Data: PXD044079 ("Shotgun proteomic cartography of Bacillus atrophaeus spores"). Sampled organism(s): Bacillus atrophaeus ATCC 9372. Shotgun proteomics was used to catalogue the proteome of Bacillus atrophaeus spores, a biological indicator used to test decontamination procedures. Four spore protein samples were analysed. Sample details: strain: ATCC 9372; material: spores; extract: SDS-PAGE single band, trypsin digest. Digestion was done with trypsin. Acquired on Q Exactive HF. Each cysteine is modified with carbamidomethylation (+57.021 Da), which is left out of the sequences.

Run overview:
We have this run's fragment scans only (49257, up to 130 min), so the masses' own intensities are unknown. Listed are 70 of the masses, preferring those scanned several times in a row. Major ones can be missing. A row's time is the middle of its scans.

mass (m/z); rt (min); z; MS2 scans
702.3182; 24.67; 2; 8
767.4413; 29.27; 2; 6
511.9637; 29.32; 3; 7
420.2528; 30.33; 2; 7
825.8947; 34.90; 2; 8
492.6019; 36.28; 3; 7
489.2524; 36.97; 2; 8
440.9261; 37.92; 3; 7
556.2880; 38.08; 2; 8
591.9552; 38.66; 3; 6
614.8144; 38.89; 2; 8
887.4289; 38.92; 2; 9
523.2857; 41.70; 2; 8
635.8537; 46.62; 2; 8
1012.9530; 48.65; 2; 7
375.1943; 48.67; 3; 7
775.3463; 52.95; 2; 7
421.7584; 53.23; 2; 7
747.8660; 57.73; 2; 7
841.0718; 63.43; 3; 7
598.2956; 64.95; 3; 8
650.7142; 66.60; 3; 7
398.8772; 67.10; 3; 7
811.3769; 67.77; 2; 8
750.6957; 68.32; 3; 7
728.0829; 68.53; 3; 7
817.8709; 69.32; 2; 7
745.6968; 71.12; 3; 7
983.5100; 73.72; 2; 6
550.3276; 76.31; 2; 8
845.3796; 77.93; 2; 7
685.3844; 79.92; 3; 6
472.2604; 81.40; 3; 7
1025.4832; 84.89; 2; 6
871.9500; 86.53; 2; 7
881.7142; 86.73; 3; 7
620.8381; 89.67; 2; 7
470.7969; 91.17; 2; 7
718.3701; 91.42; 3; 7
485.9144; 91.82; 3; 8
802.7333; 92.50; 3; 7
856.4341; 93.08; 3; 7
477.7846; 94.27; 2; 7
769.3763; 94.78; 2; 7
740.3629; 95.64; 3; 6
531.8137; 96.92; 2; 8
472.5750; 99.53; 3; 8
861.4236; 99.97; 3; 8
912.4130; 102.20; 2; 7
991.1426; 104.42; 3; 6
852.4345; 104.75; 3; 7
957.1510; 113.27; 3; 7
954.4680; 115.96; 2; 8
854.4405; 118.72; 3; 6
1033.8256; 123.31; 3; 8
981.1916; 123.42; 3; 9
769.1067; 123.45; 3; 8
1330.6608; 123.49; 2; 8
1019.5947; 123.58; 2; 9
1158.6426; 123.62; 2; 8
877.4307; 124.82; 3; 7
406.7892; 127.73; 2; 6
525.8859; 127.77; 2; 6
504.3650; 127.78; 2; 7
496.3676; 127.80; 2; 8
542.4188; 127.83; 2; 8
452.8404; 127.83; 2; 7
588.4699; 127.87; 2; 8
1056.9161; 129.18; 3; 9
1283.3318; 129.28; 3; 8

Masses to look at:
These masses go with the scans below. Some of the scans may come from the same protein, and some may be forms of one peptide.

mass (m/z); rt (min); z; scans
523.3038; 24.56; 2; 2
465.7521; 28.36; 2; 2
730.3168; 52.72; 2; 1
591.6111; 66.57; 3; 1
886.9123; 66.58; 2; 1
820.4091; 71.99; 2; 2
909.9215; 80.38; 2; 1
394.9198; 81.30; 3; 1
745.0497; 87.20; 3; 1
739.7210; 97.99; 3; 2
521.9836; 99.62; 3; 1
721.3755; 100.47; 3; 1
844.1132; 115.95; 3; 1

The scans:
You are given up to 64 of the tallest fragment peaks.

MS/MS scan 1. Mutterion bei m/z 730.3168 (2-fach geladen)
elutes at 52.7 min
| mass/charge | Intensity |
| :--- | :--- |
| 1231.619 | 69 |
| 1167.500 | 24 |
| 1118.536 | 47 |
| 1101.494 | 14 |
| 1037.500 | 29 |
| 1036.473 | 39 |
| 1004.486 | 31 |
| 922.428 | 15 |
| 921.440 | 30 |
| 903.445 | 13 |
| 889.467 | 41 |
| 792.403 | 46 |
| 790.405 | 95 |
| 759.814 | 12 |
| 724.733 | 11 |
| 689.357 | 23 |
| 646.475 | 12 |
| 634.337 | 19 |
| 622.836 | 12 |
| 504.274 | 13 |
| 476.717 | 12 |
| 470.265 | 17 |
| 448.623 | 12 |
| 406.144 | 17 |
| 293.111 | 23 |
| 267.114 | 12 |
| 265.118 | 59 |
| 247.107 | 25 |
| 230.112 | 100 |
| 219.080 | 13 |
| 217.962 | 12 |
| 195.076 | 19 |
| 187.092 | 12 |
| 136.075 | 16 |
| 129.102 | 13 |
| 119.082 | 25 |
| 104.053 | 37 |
Proposed sequence: EYMDEGTSGTLEK (90%)
Assigned peaks: {"y6": 634.337, "y8": 792.403, "y9": 921.440, "y10": 1036.473, "y11": 1167.500, "b2": 293.111, "y1-18": 129.102, "y9-18": 903.445, "b3-18": 406.144, "a2": 265.118, "imm. M": 104.053, "imm. Y": 136.075}
Another precursor seems to contribute: TQLNDVTGQTVER, 2+, precursor 730.87. Ions: b2 230.112, y4 504.274, y6 689.357, y8 889.467, y9 1004.486, y10 1118.536, y11 1231.619

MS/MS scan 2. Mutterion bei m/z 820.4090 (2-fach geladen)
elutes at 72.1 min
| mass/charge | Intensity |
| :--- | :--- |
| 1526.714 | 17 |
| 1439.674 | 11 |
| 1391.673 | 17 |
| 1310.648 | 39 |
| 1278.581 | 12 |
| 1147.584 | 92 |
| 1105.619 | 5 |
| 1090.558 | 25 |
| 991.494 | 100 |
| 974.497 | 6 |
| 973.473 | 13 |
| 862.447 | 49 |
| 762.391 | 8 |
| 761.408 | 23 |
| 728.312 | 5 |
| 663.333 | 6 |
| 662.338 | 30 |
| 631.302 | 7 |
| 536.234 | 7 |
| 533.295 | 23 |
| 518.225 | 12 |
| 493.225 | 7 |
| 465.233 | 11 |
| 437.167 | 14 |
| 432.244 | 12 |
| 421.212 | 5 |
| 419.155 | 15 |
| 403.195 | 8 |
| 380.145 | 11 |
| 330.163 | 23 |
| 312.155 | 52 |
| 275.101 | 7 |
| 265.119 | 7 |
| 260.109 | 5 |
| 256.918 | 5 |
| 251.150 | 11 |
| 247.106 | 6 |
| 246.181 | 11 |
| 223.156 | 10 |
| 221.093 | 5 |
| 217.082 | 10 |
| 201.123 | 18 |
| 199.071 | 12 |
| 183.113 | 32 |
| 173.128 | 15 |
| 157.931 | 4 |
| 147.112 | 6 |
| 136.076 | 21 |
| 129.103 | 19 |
Proposed sequence: ISEYGVETVETGEVK (99%)
Assigned peaks: {"y1": 147.112, "y2": 246.181, "y4": 432.244, "y5": 533.295, "y6": 662.338, "y7": 761.408, "y8": 862.447, "y9": 991.494, "y10": 1090.558, "y11": 1147.584, "y12": 1310.648, "y13": 1439.674, "y14": 1526.714, "b2": 201.123, "b3": 330.163, "b4": 493.225, "y1-18": 129.103, "y9-18": 973.473, "b2-18": 183.113, "b3-18": 312.155, "b6-18": 631.302, "a2": 173.128, "a4": 465.233, "internal-SE-18": 199.071, "internal-SE": 217.082, "internal-YG": 221.093, "internal-SEY": 380.145, "internal-SEYG": 437.167, "imm. Y": 136.076}

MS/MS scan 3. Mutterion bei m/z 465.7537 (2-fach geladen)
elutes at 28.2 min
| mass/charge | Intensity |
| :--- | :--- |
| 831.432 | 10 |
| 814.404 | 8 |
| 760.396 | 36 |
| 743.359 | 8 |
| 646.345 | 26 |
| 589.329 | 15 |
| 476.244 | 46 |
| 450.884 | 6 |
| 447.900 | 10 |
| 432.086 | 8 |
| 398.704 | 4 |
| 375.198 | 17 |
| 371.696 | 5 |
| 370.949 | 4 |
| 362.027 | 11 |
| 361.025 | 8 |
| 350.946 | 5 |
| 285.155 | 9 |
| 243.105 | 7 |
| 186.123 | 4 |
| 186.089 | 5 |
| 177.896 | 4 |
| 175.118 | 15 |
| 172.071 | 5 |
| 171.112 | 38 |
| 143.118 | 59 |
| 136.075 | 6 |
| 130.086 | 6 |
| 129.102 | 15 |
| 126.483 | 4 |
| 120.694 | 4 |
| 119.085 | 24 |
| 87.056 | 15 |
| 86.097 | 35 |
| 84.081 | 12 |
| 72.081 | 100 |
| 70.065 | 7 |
Proposed sequence: VANGLTAER (99%)
Assigned peaks: {"y1": 175.118, "y3": 375.198, "y4": 476.244, "y5": 589.329, "y6": 646.345, "y7": 760.396, "y8": 831.432, "b2": 171.112, "b3": 285.155, "y7-17": 743.359, "y7-18(2+)": 371.696, "y8-17": 814.404, "a2": 143.118, "internal-NG": 172.071, "internal-AN": 186.089, "imm. V": 72.081, "imm. L/I": 86.097, "imm. N": 87.056}

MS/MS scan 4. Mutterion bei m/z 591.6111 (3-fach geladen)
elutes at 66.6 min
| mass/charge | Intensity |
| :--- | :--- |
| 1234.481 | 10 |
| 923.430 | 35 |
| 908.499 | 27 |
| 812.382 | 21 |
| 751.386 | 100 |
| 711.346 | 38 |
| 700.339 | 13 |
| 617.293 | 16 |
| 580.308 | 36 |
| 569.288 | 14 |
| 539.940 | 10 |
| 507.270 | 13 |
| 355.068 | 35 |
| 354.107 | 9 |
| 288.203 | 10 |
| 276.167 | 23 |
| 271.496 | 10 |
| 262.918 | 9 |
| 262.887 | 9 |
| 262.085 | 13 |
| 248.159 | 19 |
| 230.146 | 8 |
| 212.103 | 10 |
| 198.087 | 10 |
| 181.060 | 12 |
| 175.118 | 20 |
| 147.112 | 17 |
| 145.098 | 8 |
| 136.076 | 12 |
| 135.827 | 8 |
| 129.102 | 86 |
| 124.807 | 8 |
Proposed sequence: KIDEMTNETMGQFTK (90%)
Assigned peaks: {"y1": 147.112, "y2": 248.159, "y5": 580.308, "y6": 711.346, "b5": 617.293, "y1-18": 129.102, "y2-18": 230.146, "y8-18": 923.430}

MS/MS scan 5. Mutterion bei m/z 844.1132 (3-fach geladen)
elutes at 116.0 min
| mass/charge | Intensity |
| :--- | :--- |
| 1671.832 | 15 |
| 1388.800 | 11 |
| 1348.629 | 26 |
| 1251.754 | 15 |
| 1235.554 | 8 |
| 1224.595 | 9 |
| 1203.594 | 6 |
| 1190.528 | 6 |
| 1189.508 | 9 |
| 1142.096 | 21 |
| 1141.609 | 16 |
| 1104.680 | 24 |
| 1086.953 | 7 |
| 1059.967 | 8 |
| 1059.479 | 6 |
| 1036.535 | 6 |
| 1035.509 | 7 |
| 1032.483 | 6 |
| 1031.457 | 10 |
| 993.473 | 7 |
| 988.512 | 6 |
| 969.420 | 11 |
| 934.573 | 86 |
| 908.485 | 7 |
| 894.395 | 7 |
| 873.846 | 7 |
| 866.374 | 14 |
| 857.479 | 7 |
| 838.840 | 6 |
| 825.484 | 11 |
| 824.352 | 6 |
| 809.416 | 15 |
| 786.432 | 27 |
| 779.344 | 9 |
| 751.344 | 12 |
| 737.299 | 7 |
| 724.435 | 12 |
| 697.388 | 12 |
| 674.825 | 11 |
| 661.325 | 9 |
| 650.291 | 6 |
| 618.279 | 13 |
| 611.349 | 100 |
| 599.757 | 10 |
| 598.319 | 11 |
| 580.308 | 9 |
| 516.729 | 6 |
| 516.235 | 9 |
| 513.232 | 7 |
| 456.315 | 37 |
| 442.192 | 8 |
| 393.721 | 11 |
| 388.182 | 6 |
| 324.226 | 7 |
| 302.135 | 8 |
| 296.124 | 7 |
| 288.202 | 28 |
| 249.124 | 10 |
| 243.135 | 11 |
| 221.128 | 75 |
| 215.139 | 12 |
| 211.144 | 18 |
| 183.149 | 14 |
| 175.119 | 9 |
Proposed sequence: TFPSEQAFYAHFGLPLIPPEIR (90%)
Assigned peaks: {"y1": 175.119, "y2": 288.202, "y5": 611.349, "y6": 724.435, "y8": 934.573, "y10": 1104.680, "y11": 1251.754, "y12": 1388.800, "y20(2+)": 1141.609, "b2": 249.124, "a2": 221.128, "internal-LP-28": 183.149, "internal-LP": 211.144, "internal-EI-28": 215.139, "internal-EI": 243.135, "internal-LPL": 324.226, "internal-PSEQ": 442.192, "internal-PSEQA": 513.232}

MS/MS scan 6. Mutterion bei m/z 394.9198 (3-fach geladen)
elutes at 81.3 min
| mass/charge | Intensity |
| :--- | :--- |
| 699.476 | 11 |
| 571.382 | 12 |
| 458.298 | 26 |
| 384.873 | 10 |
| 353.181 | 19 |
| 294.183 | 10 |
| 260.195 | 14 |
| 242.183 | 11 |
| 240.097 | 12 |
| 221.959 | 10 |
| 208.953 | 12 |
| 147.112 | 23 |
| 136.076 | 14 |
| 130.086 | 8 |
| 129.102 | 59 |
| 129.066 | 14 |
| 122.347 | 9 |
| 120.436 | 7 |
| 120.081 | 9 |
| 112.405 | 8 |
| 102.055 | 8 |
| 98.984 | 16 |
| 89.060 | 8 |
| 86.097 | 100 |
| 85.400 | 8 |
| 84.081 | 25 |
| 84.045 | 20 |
Proposed sequence: EQLLKLPTIK (99%)
Assigned peaks: {"y1": 147.112, "y2": 260.195, "y4": 458.298, "y5": 571.382, "y6": 699.476, "y1-18": 129.102, "y1-17": 130.086, "b2-18": 240.097, "b3-18": 353.181, "a1": 102.055, "imm. E-18": 84.045, "imm. K-17": 84.081, "imm. L/I": 86.097}

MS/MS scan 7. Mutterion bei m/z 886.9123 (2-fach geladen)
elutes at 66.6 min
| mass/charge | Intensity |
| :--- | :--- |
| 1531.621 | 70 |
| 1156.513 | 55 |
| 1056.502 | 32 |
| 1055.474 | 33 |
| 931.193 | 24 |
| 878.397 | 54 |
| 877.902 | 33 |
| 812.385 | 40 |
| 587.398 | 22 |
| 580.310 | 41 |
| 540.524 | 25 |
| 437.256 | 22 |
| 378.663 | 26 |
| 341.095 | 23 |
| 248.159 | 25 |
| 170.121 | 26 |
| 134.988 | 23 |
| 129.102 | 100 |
Proposed sequence: KIDEMTNETMGQFTK (90%)
Assigned peaks: {"y2": 248.159, "y5": 580.310, "y7": 812.385, "y9": 1055.474, "y10": 1156.513, "y13": 1531.621, "y1-18": 129.102, "p-18(2+)": 877.902, "p-17(2+)": 878.397}

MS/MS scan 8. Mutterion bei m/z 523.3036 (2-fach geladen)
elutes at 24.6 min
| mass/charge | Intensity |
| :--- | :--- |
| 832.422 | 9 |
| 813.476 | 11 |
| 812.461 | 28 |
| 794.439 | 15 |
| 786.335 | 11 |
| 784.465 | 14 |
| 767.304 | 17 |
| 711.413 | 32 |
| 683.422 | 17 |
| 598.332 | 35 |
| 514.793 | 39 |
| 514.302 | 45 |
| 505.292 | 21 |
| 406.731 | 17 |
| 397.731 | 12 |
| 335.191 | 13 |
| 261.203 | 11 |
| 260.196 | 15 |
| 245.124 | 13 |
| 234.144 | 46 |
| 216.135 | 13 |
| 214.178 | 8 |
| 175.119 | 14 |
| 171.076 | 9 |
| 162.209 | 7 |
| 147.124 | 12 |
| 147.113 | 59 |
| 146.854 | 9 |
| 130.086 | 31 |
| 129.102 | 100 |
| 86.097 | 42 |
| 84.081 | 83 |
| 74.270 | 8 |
Proposed sequence: RLEQALTSK (99%)
Assigned peaks: {"y1": 147.113, "y2": 234.144, "y3": 335.191, "b5": 598.332, "b6": 711.413, "b7": 812.461, "b7(2+)": 406.731, "y1-18": 129.102, "y1-17": 130.086, "y2-18": 216.135, "b7-18": 794.439, "b7-18(2+)": 397.731, "a6": 683.422, "a7": 784.465, "p-18(2+)": 514.302, "p-17(2+)": 514.793, "imm. K-17": 84.081, "imm. L/I": 86.097}

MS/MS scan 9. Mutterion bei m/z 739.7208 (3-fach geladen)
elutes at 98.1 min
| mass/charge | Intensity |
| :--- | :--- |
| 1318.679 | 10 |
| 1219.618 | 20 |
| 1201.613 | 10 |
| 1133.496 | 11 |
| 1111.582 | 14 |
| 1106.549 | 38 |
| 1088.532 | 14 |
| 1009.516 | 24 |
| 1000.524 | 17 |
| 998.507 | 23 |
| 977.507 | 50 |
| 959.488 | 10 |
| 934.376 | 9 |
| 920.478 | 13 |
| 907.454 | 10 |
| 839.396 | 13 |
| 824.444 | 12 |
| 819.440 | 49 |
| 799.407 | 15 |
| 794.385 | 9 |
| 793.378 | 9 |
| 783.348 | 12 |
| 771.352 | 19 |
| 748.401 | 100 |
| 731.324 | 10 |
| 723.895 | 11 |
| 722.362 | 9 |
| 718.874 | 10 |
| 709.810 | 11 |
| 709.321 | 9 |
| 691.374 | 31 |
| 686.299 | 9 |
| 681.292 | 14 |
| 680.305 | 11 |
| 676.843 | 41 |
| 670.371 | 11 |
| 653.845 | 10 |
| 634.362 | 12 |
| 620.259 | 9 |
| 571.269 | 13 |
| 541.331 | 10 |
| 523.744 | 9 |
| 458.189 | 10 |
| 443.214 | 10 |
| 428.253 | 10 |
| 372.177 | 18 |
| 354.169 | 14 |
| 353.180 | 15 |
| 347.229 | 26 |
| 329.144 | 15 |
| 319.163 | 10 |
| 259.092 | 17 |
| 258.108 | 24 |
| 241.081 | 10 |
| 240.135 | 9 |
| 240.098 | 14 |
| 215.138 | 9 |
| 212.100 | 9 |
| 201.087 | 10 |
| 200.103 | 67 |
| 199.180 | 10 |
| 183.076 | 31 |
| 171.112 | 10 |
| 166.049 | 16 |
Proposed sequence: AQEELAEKVLEGTAGGGMVTVK (99%)
Assigned peaks: {"y3": 347.229, "y6": 634.362, "y7": 691.374, "y8": 748.401, "y9": 819.440, "y10": 920.478, "y11": 977.507, "y12": 1106.549, "y13": 1219.618, "y14": 1318.679, "y15(2+)": 723.895, "y20(2+)": 1009.516, "b2": 200.103, "b3": 329.144, "b4": 458.189, "b5": 571.269, "b7": 771.352, "b9": 998.507, "b10": 1111.582, "y4-17(2+)": 215.138, "y11-18": 959.488, "y12-18": 1088.532, "y13-18": 1201.613, "y20-18(2+)": 1000.524, "b2-17": 183.076, "internal-AE": 201.087, "internal-QE-18": 240.098, "internal-EE-18": 241.081, "internal-QE": 258.108, "internal-EE": 259.092, "internal-EEL": 372.177, "internal-EELA": 443.214}

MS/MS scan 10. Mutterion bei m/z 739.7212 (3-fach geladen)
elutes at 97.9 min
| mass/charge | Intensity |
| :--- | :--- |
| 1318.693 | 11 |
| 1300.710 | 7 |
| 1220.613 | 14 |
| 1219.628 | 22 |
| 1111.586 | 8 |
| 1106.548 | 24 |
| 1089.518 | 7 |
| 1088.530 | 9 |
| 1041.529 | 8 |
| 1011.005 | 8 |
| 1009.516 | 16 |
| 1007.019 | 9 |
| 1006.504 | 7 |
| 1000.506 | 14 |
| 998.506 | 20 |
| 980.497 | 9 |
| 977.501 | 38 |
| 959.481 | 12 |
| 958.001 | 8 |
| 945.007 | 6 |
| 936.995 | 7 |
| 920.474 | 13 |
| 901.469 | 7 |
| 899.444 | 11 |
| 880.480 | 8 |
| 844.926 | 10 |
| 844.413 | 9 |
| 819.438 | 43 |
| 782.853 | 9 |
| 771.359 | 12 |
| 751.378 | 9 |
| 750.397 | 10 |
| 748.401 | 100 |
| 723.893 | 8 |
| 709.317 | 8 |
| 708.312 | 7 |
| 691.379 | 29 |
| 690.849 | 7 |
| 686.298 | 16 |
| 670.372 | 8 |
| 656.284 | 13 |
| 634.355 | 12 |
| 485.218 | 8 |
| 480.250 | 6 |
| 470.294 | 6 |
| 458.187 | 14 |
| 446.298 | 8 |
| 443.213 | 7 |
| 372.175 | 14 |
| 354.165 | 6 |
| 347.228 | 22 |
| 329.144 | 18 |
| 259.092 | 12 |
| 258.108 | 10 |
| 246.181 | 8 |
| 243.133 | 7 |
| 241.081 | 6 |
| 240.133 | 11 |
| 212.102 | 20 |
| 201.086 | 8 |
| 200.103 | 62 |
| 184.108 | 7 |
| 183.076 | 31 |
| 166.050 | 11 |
The same precursor as scan 9 and at about the same time. The peaks in common include that scan's y9, y10, y11, y12, y13, y14, y15(2+) and y20(2+).
Proposed sequence: AQEELAEKVLEGTAGGGMVTVK (99%)
Assigned peaks: {"y2": 246.181, "y3": 347.228, "y4": 446.298, "y6": 634.355, "y7": 691.379, "y8": 748.401, "y9": 819.438, "y10": 920.474, "y11": 977.501, "y12": 1106.548, "y13": 1219.628, "y14": 1318.693, "y15(2+)": 723.893, "y18(2+)": 880.480, "y19(2+)": 945.007, "y20(2+)": 1009.516, "b2": 200.103, "b3": 329.144, "b4": 458.187, "b7": 771.359, "b8": 899.444, "b9": 998.506, "b10": 1111.586, "y11-18": 959.481, "y11-18(2+)": 480.250, "y12-18": 1088.530, "y12-17": 1089.518, "y14-18": 1300.710, "y20-18(2+)": 1000.506, "b2-17": 183.076, "b9-18": 980.497, "b13-18(2+)": 690.849, "internal-AE": 201.086, "internal-EE-18": 241.081, "internal-EL": 243.133, "internal-QE": 258.108, "internal-EE": 259.092, "internal-EEL-18": 354.165, "internal-EEL": 372.175, "internal-EELA": 443.213, "internal-EKVL": 470.294}

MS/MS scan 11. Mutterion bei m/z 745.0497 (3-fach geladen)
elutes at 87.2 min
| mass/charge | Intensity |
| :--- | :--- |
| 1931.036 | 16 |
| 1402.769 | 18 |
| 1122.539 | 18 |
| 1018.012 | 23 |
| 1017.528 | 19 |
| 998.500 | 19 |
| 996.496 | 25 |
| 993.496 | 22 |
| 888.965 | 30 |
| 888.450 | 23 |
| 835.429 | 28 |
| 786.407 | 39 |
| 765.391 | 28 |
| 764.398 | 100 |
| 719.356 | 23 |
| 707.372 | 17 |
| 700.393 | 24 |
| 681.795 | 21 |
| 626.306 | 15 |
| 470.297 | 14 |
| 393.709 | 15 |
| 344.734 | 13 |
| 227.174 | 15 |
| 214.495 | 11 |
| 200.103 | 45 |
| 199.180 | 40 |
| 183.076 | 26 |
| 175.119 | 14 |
Against scan 10, this peptide measures about 15.99 Da heavier. Recurring here: scan 10's b2 and b9. Moved by the same mass: that scan's y7 to 707.372, y8 to 764.398, y9 to 835.429, y11 to 993.496, y12 to 1122.539.
Proposed sequence: AQEELAEKVLEGTAGGGM(ox)VTVK (90%)
Assigned peaks: {"y7": 707.372, "y8": 764.398, "y9": 835.429, "y11": 993.496, "y12": 1122.539, "y20(2+)": 1017.528, "b2": 200.103, "b9": 998.500, "y8-64": 700.393, "b2-17": 183.076, "internal-EKVL": 470.297}

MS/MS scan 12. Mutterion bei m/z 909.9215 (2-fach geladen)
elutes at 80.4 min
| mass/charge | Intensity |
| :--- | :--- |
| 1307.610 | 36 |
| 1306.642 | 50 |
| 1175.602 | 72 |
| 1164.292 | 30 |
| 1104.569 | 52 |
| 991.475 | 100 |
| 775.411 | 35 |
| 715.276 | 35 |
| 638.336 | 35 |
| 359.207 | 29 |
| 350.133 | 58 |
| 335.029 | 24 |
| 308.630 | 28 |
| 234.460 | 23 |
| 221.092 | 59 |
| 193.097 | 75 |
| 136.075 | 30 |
Proposed sequence: GYEYMAITDHSQYLK (99%)
Assigned peaks: {"y6": 775.411, "y8": 991.475, "y9": 1104.569, "y10": 1175.602, "y11": 1306.642, "b2": 221.092, "b3": 350.133, "b6": 715.276, "a2": 193.097, "imm. Y": 136.075}

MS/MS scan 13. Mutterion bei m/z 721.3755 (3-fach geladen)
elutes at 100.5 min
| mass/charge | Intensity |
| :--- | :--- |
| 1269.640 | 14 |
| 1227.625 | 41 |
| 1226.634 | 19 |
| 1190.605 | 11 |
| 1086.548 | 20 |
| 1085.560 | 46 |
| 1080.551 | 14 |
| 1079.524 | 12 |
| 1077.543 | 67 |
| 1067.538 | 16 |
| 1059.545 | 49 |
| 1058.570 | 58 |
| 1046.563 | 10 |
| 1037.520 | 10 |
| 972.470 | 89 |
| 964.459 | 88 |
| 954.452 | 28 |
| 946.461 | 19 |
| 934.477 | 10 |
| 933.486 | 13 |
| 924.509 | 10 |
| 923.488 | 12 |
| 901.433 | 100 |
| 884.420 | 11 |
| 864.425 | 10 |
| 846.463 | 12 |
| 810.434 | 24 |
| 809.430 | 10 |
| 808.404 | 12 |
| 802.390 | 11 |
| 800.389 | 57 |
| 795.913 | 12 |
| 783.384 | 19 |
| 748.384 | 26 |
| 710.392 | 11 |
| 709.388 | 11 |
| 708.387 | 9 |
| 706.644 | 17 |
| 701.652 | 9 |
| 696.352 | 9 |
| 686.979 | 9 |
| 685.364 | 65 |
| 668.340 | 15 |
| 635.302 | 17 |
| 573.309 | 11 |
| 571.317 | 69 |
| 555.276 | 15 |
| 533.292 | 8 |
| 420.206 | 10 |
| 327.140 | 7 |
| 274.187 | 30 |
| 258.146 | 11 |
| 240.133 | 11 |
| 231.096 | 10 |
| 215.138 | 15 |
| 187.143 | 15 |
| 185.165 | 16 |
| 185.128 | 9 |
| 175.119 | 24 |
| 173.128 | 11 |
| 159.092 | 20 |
Proposed sequence: ETVKDLDYIIATDNPAEVR (90%)
Assigned peaks: {"y1": 175.119, "y2": 274.187, "y5": 571.317, "y6": 685.364, "y7": 800.389, "y8": 901.433, "y9": 972.470, "y10": 1085.560, "b2": 231.096, "b8": 964.459, "b9": 1077.543, "y6-17": 668.340, "y8-17": 884.420, "y9-18": 954.452, "y10-18": 1067.538, "b5-18": 555.276, "b7-18": 783.384, "b8-18": 946.461, "b9-18": 1059.545, "internal-IA": 185.128}

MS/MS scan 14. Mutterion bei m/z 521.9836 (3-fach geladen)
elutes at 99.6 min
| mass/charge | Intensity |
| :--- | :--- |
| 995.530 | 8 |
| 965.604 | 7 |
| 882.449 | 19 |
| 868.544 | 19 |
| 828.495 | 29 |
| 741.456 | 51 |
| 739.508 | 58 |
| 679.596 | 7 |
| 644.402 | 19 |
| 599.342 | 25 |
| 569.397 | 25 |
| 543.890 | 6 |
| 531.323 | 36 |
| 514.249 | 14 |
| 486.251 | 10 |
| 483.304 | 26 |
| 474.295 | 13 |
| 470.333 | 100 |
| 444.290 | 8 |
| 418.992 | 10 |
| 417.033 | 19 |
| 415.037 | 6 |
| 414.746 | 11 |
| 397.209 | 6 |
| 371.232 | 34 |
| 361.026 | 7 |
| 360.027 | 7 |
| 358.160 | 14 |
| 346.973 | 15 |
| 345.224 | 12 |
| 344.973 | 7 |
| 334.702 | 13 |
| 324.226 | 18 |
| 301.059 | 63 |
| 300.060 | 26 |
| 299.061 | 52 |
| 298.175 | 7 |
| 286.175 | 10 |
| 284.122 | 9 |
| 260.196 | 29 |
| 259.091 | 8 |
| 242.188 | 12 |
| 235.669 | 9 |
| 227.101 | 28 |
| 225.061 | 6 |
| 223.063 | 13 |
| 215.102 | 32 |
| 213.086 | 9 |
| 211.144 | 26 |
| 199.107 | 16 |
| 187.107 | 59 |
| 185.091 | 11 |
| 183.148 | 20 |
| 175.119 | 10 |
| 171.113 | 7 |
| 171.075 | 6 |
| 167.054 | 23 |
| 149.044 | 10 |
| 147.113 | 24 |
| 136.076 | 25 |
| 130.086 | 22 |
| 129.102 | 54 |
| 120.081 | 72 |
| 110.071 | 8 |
Proposed sequence: LKEEVPEGLVPLLK (99%)
Assigned peaks: {"y1": 147.113, "y2": 260.196, "y4": 470.333, "y4(2+)": 235.669, "y5": 569.397, "y7": 739.508, "y8": 868.544, "y9": 965.604, "y9(2+)": 483.304, "b2": 242.188, "b3": 371.232, "b5": 599.342, "b8": 882.449, "b9": 995.530, "y1-18": 129.102, "y1-17": 130.086, "y9-18(2+)": 474.295, "internal-PEG": 284.122, "internal-PLL": 324.226, "internal-EEV": 358.160, "internal-PEGL": 397.209, "internal-KEEV": 486.251}

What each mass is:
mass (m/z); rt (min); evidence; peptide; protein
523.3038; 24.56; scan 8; RLEQALTSK; DNA-directed DNA polymerase (A0ABN3ZF81)
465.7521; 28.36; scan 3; VANGLTAER; DNA-directed DNA polymerase (A0ABN3ZF81)
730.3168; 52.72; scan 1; EYMDEGTSGTLEK; DNA-directed DNA polymerase (A0ABN3ZF81)
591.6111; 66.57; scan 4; KIDEMTNETMGQFTK; Nucleoid-associated protein BATR1942_18710 (A0ABM5M394)
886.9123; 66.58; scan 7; KIDEMTNETMGQFTK; Nucleoid-associated protein BATR1942_18710 (A0ABM5M394)
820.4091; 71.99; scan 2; ISEYGVETVETGEVK; DNA-directed DNA polymerase (A0ABN3ZF81)
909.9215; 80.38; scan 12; GYEYMAITDHSQYLK; DNA-directed DNA polymerase (A0ABN3ZF81)
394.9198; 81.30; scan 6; EQLLKLPTIK; DNA-directed DNA polymerase (A0ABN3ZF81)
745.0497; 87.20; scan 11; AQEELAEKVLEGTAGGGM(ox)VTVK; Nucleoid-associated protein BATR1942_18710 (A0ABM5M394)
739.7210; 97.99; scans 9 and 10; AQEELAEKVLEGTAGGGMVTVK; Nucleoid-associated protein BATR1942_18710 (A0ABM5M394)
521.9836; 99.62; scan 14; LKEEVPEGLVPLLK; DNA-directed DNA polymerase (A0ABN3ZF81)
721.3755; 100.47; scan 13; ETVKDLDYIIATDNPAEVR; DNA-directed DNA polymerase (A0ABN3ZF81)
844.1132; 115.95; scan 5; TFPSEQAFYAHFGLPLIPPEIR; DNA-directed DNA polymerase (A0ABN3ZF81)

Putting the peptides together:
- Scans 1, 2, 3, 5, 6, 8, 12, 13 and 14: 9 peptides of DNA-directed DNA polymerase (BATR1942_12055, A0ABN3ZF81). These scans cover residues 66-92, 189-217, 277-313, 362-385 and 450-458 of its 570 residues.
- Scans 4, 7, 9, 10 and 11: 2 peptides of Nucleoid-associated protein BATR1942_18710 (BATR1942_18710, A0ABM5M394). These scans cover residues 25-46 and 85-99 of its 107 residues.